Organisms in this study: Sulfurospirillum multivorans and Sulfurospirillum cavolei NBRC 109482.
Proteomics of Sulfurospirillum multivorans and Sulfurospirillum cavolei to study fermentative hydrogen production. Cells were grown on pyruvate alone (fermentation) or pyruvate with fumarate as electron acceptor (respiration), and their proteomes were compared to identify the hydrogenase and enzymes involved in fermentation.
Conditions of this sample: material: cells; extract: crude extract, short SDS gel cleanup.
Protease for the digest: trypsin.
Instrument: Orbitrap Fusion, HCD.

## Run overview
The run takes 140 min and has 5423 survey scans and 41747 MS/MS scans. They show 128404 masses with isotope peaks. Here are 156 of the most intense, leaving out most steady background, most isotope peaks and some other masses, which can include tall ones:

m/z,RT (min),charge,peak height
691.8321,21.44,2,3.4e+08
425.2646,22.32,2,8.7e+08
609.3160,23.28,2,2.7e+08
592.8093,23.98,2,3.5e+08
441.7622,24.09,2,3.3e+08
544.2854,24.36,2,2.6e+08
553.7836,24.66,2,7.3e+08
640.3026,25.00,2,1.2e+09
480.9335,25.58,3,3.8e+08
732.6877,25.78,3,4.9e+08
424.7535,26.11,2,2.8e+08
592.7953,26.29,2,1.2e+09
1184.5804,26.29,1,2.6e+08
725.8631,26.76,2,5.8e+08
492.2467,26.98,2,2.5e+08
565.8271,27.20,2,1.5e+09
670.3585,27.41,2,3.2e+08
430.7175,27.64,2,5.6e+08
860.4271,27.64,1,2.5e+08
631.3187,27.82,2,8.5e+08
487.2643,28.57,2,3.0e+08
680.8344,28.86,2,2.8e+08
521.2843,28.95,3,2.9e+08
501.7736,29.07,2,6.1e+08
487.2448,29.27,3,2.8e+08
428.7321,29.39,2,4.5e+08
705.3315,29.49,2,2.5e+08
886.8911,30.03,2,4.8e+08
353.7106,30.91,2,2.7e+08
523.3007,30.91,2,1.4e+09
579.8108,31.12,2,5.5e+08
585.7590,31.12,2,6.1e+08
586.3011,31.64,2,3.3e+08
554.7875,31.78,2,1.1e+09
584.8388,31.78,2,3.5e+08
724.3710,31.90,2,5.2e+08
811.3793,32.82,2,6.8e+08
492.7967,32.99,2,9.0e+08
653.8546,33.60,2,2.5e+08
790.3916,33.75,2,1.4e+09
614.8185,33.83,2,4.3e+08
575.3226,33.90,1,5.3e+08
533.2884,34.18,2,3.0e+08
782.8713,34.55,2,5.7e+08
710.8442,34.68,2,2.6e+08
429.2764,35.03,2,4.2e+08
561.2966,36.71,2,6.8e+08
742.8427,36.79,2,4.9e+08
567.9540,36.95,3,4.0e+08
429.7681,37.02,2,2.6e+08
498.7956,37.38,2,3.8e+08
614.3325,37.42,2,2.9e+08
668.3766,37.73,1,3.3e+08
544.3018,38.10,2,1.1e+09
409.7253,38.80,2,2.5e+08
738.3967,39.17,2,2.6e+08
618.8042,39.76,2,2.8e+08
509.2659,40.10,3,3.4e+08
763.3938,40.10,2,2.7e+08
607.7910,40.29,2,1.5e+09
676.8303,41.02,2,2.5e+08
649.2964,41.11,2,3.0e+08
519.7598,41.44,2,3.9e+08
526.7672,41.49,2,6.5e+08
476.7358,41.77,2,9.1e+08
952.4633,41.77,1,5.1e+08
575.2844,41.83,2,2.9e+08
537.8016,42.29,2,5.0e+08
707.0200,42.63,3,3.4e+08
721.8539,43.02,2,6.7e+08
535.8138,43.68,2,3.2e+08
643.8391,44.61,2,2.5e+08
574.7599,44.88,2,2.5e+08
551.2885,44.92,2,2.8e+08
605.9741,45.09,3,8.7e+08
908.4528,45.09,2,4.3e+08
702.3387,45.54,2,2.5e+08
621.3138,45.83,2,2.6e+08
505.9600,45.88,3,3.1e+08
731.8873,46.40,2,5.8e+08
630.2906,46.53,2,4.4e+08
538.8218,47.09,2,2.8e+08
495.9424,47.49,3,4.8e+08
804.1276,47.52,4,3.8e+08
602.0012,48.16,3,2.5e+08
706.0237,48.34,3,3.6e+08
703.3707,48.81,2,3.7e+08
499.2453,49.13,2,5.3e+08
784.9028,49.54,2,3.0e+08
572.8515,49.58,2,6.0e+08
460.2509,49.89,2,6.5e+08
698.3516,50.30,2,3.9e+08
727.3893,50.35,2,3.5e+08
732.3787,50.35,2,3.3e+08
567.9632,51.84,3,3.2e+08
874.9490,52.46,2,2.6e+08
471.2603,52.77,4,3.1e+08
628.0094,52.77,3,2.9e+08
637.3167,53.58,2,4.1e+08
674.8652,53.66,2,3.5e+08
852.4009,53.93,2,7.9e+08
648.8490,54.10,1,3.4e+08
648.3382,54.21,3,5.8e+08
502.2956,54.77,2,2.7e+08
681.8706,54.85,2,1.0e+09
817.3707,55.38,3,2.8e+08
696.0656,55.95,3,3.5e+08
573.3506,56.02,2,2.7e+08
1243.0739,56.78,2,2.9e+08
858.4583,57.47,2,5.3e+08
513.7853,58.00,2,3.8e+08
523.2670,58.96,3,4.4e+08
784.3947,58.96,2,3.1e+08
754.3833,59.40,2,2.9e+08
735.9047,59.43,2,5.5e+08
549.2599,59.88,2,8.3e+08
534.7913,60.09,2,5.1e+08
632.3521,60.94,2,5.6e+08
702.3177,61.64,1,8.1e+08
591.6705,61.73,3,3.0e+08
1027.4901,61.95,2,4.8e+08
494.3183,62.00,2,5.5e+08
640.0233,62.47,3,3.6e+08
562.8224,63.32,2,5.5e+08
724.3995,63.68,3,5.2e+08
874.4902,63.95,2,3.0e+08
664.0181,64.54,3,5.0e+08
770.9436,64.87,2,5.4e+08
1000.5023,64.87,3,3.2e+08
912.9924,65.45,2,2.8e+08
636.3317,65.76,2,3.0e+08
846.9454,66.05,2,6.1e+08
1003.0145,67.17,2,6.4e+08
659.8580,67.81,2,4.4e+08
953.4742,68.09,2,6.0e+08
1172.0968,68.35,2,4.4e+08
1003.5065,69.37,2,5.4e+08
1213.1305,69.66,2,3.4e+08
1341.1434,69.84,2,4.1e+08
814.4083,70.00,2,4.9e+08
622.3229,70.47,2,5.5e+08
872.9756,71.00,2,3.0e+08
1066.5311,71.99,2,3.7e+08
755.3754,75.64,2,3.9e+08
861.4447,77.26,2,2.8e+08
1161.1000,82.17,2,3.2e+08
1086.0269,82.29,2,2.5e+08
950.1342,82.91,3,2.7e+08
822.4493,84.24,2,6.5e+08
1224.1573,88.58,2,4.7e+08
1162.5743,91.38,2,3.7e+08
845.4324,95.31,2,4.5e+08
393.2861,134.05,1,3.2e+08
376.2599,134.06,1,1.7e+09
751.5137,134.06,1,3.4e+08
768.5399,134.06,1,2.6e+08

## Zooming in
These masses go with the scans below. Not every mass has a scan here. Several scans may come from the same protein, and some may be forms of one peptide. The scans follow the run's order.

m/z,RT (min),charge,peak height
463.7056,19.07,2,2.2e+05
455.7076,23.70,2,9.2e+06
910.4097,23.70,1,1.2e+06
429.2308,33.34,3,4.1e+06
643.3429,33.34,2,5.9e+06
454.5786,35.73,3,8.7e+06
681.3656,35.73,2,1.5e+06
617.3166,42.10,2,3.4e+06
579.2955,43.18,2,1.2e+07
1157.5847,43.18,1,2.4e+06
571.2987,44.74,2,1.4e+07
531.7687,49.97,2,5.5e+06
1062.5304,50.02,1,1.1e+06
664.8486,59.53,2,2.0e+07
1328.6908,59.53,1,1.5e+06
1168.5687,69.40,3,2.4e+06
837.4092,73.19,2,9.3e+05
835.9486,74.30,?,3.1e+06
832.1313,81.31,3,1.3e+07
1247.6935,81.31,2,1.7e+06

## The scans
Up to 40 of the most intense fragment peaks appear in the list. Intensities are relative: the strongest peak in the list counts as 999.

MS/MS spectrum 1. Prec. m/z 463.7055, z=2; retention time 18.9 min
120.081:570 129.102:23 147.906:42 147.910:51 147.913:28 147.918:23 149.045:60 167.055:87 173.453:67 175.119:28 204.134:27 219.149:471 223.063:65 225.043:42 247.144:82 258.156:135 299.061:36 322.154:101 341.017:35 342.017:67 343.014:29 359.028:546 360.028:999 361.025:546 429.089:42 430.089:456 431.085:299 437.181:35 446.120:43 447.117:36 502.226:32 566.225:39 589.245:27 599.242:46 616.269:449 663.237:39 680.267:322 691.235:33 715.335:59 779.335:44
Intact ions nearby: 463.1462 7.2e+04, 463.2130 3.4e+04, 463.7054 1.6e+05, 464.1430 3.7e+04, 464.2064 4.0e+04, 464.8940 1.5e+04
Peak identities: 175.119 [y1], 322.154 [y2], 437.181 [y3], 566.225 [y4], 680.267 [y5], 779.335 [y6], 247.144 [b2], 258.156 [y2-CH4SO], 502.226 [y4-CH4SO], 616.269 [y5-CH4SO], 663.237 [y5-NH3], 715.335 [y6-CH4SO], 219.149 [a2], 120.081 [imm F]
Match: FVNEDM[Oxidation]R [very strong, 99%]
Source protein: Periplasmic peptidase (SMUL_0321, A0AA86DX51)

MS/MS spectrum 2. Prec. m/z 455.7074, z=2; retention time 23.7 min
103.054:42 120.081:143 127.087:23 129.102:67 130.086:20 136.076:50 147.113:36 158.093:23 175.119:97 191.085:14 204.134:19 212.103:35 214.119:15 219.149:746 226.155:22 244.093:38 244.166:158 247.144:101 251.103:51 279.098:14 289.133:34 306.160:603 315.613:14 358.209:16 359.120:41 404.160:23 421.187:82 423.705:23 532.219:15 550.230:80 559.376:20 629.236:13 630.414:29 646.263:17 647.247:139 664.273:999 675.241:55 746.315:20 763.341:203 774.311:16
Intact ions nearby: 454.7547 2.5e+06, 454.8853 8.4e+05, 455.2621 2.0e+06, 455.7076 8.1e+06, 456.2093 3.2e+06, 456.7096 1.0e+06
Against scan 1, this peptide measures about 16.00 Da lighter. The peaks in common include that scan's b2 and y1. Shifted by that mass: that scan's y2 to 306.160, y3 to 421.187, y4 to 550.230, y5 to 664.273, y6 to 763.341.
Peak identities: 175.119 [y1], 306.160 [y2], 421.187 [y3], 550.230 [y4], 664.273 [y5], 763.341 [y6], 247.144 [b2], 158.093 [y1-NH3], 289.133 [y2-NH3], 404.160 [y3-NH3], 532.219 [y4-H2O], 646.263 [y5-H2O], 647.247 [y5-NH3], 746.315 [y6-NH3], 219.149 [a2], 214.119 [int(VN)], 244.093 [int(NE)], 359.120 [int(NED)], 120.081 [imm F]
Match: FVNEDMR [very strong, 99%]
Source protein: Periplasmic peptidase (SMUL_0321, A0AA86DX51)

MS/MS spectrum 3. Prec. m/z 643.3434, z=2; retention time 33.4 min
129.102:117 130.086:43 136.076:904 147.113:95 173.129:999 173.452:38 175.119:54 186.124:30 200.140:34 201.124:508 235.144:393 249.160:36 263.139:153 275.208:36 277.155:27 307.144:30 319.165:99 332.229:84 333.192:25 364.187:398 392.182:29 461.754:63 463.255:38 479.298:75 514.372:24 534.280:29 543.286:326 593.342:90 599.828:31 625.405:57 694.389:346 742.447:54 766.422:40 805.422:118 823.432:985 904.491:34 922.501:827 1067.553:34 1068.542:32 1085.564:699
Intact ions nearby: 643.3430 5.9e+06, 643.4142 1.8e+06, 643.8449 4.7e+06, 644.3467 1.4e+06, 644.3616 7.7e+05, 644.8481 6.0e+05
Peak identities: 147.113 [y1], 275.208 [y2], 332.229 [y3], 479.298 [y4], 593.342 [y5], 694.389 [y6], 823.432 [y7], 922.501 [y8], 461.754 [y8++], 1085.564 [y9], 543.286 [y9++], 599.828 [y10++], 201.124 [b2], 364.187 [b3], 463.255 [b4], 129.102 [y1-H2O], 130.086 [y1-NH3], 805.422 [y7-H2O], 904.491 [y8-H2O], 1067.553 [y9-H2O], 1068.542 [y9-NH3], 534.280 [y9-H2O++], 173.129 [a2], 186.124 [int(GK)], 235.144 [int(YV-CO)], 249.160 [int(LY-CO)], 263.139 [int(YV)], 277.155 [int(LY)], 333.192 [int(FGK)], 392.182 [int(YVE)], 136.076 [imm Y]
Match: SLYVETNFGKK [very strong, 99%]
Source protein: Periplasmic peptidase (SMUL_0321, A0AA86DX51)

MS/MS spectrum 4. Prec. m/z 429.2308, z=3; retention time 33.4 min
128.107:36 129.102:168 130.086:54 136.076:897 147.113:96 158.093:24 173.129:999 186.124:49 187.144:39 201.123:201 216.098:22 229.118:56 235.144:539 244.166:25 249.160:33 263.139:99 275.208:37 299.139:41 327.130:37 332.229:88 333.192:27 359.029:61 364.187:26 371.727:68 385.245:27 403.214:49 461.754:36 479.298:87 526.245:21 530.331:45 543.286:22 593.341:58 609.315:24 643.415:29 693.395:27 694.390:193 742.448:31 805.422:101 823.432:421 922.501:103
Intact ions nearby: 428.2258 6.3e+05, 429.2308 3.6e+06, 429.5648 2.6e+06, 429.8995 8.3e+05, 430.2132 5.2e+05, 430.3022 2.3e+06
The same neutral mass as scan 3, at another charge and at about the same time. Recurring here: scan 3's y3, y4, y5, y6, y7, y8, y8++ and y9++.
Peak identities: 147.113 [y1], 275.208 [y2], 332.229 [y3], 479.298 [y4], 593.341 [y5], 694.390 [y6], 823.432 [y7], 922.501 [y8], 461.754 [y8++], 543.286 [y9++], 201.123 [b2], 364.187 [b3], 129.102 [y1-H2O], 130.086 [y1-NH3], 805.422 [y7-H2O], 403.214 [y7-H2O++], 173.129 [a2], 186.124 [int(GK)], 216.098 [int(TN)], 229.118 [int(VE)], 235.144 [int(YV-CO)], 263.139 [int(YV)], 333.192 [int(FGK)], 136.076 [imm Y]
Match: SLYVETNFGKK [very strong, 99%]
Source protein: Periplasmic peptidase (SMUL_0321, A0AA86DX51)

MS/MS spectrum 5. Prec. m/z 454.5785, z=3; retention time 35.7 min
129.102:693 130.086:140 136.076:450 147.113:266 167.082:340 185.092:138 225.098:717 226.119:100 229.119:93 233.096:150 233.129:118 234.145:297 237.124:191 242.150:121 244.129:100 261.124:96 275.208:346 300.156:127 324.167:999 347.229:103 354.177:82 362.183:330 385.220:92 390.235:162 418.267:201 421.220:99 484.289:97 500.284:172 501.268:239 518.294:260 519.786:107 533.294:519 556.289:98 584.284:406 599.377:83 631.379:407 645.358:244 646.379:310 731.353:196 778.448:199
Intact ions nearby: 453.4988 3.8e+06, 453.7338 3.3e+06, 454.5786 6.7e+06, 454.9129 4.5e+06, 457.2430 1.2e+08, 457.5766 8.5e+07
Peak identities: 147.113 [y1], 275.208 [y2], 390.235 [y3], 518.294 [y4], 631.379 [y5], 778.448 [y6], 519.786 [y8++], 225.098 [b2], 324.167 [b3], 421.220 [b4], 584.284 [b5], 731.353 [b6], 129.102 [y1-H2O], 130.086 [y1-NH3], 500.284 [y4-H2O], 501.268 [y4-NH3], 556.289 [a5], 233.129 [int(PY-CO)], 242.150 [int(LQ)], 244.129 [int(DK)], 261.124 [int(PY)], 136.076 [imm Y]
Match: SHVPYFLQDKK [very strong, 99%]
Source protein: Periplasmic peptidase (SMUL_0321, A0AA86DX51)

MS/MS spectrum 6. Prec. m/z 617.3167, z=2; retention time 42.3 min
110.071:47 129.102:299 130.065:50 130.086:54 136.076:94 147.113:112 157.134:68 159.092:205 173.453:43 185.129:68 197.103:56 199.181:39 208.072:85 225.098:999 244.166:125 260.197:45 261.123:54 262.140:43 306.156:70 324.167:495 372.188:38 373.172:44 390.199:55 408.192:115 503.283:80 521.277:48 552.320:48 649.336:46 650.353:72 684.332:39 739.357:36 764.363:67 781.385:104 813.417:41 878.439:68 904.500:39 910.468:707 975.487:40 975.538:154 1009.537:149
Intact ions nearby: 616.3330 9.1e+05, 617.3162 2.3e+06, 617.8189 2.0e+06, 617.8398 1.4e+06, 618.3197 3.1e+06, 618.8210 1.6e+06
Against scan 5, the neutral mass is about 128.09 Da lighter. The peaks in common include that scan's b2, b3 and y1. Shifted by that mass: scan 5's y3 to 262.140 (y2 here), y4 to 390.199 (y3 here), y5 to 503.283 (y4 here), y6 to 650.353 (y5 here).
Peak identities: 147.113 [y1], 262.140 [y2], 390.199 [y3], 503.283 [y4], 650.353 [y5], 813.417 [y6], 910.468 [y7], 1009.537 [y8], 225.098 [b2], 324.167 [b3], 129.102 [y1-H2O], 130.086 [y1-NH3], 372.188 [y3-H2O], 373.172 [y3-NH3], 306.156 [b3-H2O], 197.103 [a2], 261.123 [int(PY)], 408.192 [int(PYF)], 521.277 [int(PYFL)], 649.336 [int(PYFLQ)], 764.363 [int(PYFLQD)], 110.071 [imm H], 136.076 [imm Y]
Match: SHVPYFLQDK [very strong, 99%]
Source protein: Periplasmic peptidase (SMUL_0321, A0AA86DX51)

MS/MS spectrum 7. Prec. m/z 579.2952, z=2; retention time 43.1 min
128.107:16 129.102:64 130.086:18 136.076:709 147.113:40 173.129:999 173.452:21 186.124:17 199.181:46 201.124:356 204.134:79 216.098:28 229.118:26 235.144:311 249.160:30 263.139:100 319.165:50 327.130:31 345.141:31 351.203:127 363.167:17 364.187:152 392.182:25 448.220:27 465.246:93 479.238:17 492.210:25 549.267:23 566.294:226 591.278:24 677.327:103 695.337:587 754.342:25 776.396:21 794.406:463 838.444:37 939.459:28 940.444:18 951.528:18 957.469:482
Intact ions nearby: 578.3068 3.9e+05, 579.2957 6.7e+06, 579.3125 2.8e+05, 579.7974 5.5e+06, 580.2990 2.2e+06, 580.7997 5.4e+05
Against scan 4, this peptide measures about 128.09 Da lighter. Shared peaks include scan 4's b2, b3 and y1. Moved by the same mass: that scan's y3 to 204.134 (y2 here), y4 to 351.203 (y3 here), y5 to 465.246 (y4 here), y6 to 566.294 (y5 here), y7 to 695.337 (y6 here).
Peak identities: 147.113 [y1], 204.134 [y2], 351.203 [y3], 465.246 [y4], 566.294 [y5], 695.337 [y6], 794.406 [y7], 957.469 [y8], 479.238 [y8++], 201.124 [b2], 364.187 [b3], 129.102 [y1-H2O], 130.086 [y1-NH3], 186.124 [y2-H2O], 448.220 [y4-NH3], 549.267 [y5-NH3], 677.327 [y6-H2O], 776.396 [y7-H2O], 939.459 [y8-H2O], 940.444 [y8-NH3], 173.129 [a2], 216.098 [int(TN)], 229.118 [int(VE)], 235.144 [int(YV-CO)], 263.139 [int(YV)], 327.130 [int(ETN-H2O)], 345.141 [int(ETN)], 363.167 [int(TNF)], 392.182 [int(YVE)], 492.210 [int(ETNF)], 136.076 [imm Y]
Match: SLYVETNFGK [very strong, 99%]
Source protein: Periplasmic peptidase (SMUL_0321, A0AA86DX51)

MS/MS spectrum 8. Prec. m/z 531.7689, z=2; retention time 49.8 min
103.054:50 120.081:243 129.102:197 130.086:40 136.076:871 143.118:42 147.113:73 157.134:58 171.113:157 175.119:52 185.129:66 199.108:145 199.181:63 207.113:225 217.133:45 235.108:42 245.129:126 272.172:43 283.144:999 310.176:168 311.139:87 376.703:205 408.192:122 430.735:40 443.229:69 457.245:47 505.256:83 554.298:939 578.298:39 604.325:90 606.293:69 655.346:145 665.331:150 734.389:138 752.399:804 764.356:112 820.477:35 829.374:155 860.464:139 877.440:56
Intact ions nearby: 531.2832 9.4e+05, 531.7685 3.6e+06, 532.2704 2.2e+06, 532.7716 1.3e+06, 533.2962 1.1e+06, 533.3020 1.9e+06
Peak identities: 147.113 [y1], 310.176 [y2], 457.245 [y3], 554.298 [y4], 655.346 [y5], 752.399 [y6], 376.703 [y6++], 311.139 [b2], 408.192 [b3], 606.293 [b5], 129.102 [y1-H2O], 130.086 [y1-NH3], 734.389 [y6-H2O], 283.144 [a2], 578.298 [a5], 171.113 [int(PT-CO)], 199.108 [int(PT)], 217.133 [int(PF-CO)], 245.129 [int(PF)], 443.229 [int(PTPF)], 120.081 [imm F], 136.076 [imm Y]
Match: FYPTPFYK [very strong, 99%]
Source protein: Periplasmic peptidase (SMUL_0321, A0AA86DX51)

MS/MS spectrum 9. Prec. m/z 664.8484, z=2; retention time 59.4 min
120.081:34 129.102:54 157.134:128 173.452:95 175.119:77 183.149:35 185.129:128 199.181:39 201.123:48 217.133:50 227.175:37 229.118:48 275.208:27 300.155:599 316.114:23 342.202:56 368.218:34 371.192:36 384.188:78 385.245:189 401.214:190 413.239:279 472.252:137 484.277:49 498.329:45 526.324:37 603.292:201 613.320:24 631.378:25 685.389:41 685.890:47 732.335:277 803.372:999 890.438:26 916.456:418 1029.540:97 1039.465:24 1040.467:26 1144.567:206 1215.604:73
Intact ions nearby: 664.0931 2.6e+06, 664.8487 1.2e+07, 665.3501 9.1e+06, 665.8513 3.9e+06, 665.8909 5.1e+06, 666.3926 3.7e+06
Peak identities: 175.119 [y1], 401.214 [y3], 472.252 [y4], 603.292 [y5], 732.335 [y6], 803.372 [y7], 916.456 [y8], 1029.540 [y9], 1144.567 [y10], 1215.604 [y11], 185.129 [b2], 300.155 [b3], 413.239 [b4], 526.324 [b5], 384.188 [y3-NH3], 157.134 [a2], 385.245 [a4], 498.329 [a5], 199.181 [int(LI-CO)], 201.123 [int(DL-CO)], 227.175 [int(LI)], 229.118 [int(DL)], 342.202 [int(DLI)]
Match: IADLIAEMAPER [very strong, 99%]
Source protein: Periplasmic peptidase (SMUL_0321, A0AA86DX51)

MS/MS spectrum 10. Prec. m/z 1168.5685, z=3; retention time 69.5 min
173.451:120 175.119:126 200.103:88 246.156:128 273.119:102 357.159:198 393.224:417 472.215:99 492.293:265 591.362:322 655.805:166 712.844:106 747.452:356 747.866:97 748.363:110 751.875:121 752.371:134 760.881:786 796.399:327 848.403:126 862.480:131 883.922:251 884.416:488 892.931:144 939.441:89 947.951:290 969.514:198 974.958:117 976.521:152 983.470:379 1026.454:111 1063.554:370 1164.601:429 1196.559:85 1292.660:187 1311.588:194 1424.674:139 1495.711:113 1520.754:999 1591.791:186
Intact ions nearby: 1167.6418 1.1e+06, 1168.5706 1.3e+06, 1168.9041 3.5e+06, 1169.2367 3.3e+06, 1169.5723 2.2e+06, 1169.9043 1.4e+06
Peak identities: 175.119 [y1], 246.156 [y2], 393.224 [y3], 492.293 [y4], 591.362 [y5], 747.452 [y7], 862.480 [y8], 976.521 [y9], 1063.554 [y10], 1164.601 [y11], 1292.660 [y12], 1520.754 [y14], 760.881 [y14++], 1591.791 [y15], 796.399 [y15++], 892.931 [b17++], 751.875 [y14-H2O++], 752.371 [y14-NH3++], 1026.454 [b9-NH3], 1196.559 [b11-NH3], 1311.588 [b12-NH3], 655.805 [b12-H2O++], 1424.674 [b13-NH3], 712.844 [b13-NH3++], 1495.711 [b14-NH3], 747.866 [b14-H2O++], 748.363 [b14-NH3++], 848.403 [b16-H2O++], 883.922 [b17-H2O++], 884.416 [b17-NH3++], 947.951 [b18-H2O++], 983.470 [b19-H2O++], 200.103 [int(AQ)], 273.119 [int(ASN)], 357.159 [int(PMQ)]
Match: QPTSESYHLGLDLASNAQAPMQTSNDGVVVFAR [strong, 90%]
Source protein: Periplasmic peptidase (SMUL_0321, A0AA86DX51)

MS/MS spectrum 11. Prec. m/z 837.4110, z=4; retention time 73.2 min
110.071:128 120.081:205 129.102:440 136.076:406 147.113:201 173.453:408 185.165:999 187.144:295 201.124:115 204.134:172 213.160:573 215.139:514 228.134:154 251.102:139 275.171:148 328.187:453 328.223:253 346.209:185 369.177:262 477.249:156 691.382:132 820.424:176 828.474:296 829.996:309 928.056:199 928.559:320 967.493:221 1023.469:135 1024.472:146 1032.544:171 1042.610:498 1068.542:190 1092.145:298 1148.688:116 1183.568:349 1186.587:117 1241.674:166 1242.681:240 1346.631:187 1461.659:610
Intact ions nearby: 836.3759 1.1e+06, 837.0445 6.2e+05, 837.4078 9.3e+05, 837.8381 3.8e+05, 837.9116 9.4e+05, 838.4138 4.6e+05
Peak identities: no ion series assigned
Match: none found

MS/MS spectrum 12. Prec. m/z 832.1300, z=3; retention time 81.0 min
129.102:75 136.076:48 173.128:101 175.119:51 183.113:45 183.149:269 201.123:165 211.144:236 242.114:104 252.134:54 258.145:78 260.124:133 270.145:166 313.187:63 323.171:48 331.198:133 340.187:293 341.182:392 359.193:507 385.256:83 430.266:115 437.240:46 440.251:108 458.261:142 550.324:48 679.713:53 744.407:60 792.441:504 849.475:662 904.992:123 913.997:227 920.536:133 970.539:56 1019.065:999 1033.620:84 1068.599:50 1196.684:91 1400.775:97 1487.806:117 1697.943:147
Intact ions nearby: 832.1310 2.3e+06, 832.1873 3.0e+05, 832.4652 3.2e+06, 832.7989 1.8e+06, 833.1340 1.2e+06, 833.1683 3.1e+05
Peak identities: 175.119 [y1], 385.256 [y3], 792.441 [y6], 920.536 [y7], 1033.620 [y8], 1196.684 [y9], 1400.775 [y11], 1487.806 [y12], 744.407 [y12++], 1697.943 [y14], 849.475 [y14++], 913.997 [y15++], 970.539 [y16++], 1019.065 [y17++], 1068.599 [y18++], 201.123 [b2], 359.193 [b4], 458.261 [b5], 904.992 [y15-H2O++], 183.113 [b2-H2O], 270.145 [b3-H2O], 341.182 [b4-H2O], 440.251 [b5-H2O], 173.128 [a2], 331.198 [a4], 430.266 [a5], 183.149 [int(PI-CO)], 211.144 [int(PI)], 242.114 [int(TSA-H2O)], 258.145 [int(SAV)], 260.124 [int(TSA)], 340.187 [int(PIE)], 437.240 [int(PIEP)], 550.324 [int(PIEPI)], 136.076 [imm Y]
Match: VTSAVPIEPISGFYLKPFYPLR [very strong, 99%]
Source protein: Periplasmic peptidase (SMUL_0321, A0AA86DX51)

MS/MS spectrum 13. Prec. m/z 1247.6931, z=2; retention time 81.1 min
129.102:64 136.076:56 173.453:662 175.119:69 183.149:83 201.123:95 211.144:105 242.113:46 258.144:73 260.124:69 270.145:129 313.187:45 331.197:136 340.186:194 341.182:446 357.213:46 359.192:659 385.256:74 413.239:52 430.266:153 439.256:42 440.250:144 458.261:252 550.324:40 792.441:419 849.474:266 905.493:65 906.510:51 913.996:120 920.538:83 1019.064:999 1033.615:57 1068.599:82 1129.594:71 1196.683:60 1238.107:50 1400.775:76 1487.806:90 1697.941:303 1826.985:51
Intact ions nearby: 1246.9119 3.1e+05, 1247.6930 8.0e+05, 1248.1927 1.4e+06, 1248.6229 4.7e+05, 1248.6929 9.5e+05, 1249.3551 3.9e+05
Same neutral mass as scan 12, in a different charge state and at about the same time. Shared peaks include that scan's y9, y11, y12, y14, y14++, y15++, y17++ and y18++.
Peak identities: 175.119 [y1], 385.256 [y3], 792.441 [y6], 920.538 [y7], 1033.615 [y8], 1196.683 [y9], 1400.775 [y11], 1487.806 [y12], 1697.941 [y14], 849.474 [y14++], 1826.985 [y15], 913.996 [y15++], 1019.064 [y17++], 1068.599 [y18++], 201.123 [b2], 359.192 [b4], 458.261 [b5], 270.145 [b3-H2O], 341.182 [b4-H2O], 440.250 [b5-H2O], 331.197 [a4], 430.266 [a5], 183.149 [int(PI-CO)], 211.144 [int(PI)], 242.113 [int(TSA-H2O)], 258.144 [int(SAV)], 260.124 [int(TSA)], 340.186 [int(PIE)], 439.256 [int(VPIE)], 550.324 [int(PIEPI)], 136.076 [imm Y]
Match: VTSAVPIEPISGFYLKPFYPLR [very strong, 99%]
Source protein: Periplasmic peptidase (SMUL_0321, A0AA86DX51)

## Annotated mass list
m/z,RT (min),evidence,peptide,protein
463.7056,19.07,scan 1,FVNEDM[Oxidation]R,Periplasmic peptidase (A0AA86DX51)
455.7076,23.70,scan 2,FVNEDMR,Periplasmic peptidase (A0AA86DX51)
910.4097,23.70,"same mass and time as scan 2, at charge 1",FVNEDMR,Periplasmic peptidase (A0AA86DX51)
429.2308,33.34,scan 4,SLYVETNFGKK,Periplasmic peptidase (A0AA86DX51)
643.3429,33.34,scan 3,SLYVETNFGKK,Periplasmic peptidase (A0AA86DX51)
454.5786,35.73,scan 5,SHVPYFLQDKK,Periplasmic peptidase (A0AA86DX51)
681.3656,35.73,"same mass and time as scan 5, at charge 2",SHVPYFLQDKK,Periplasmic peptidase (A0AA86DX51)
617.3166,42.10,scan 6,SHVPYFLQDK,Periplasmic peptidase (A0AA86DX51)
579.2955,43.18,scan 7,SLYVETNFGK,Periplasmic peptidase (A0AA86DX51)
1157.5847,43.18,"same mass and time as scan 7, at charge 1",SLYVETNFGK,Periplasmic peptidase (A0AA86DX51)
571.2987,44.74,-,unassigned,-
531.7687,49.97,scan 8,FYPTPFYK,Periplasmic peptidase (A0AA86DX51)
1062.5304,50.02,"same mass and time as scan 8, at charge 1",FYPTPFYK,Periplasmic peptidase (A0AA86DX51)
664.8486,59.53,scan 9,IADLIAEMAPER,Periplasmic peptidase (A0AA86DX51)
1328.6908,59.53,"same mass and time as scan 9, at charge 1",IADLIAEMAPER,Periplasmic peptidase (A0AA86DX51)
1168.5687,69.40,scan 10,QPTSESYHLGLDLASNAQAPMQTSNDGVVVFAR,Periplasmic peptidase (A0AA86DX51)
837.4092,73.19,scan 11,unassigned,-
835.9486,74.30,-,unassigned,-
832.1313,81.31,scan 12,VTSAVPIEPISGFYLKPFYPLR,Periplasmic peptidase (A0AA86DX51)
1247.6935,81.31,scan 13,VTSAVPIEPISGFYLKPFYPLR,Periplasmic peptidase (A0AA86DX51)

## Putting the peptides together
- Scans 1, 2, 3, 4, 5, 6, 7, 8, 9, 10, 12 and 13: 9 peptides of Periplasmic peptidase (SMUL_0321, A0AA86DX51). These scans cover residues 174-192, 225-235, 252-263, 274-280, 290-311 and 330-362 of its 456 residues.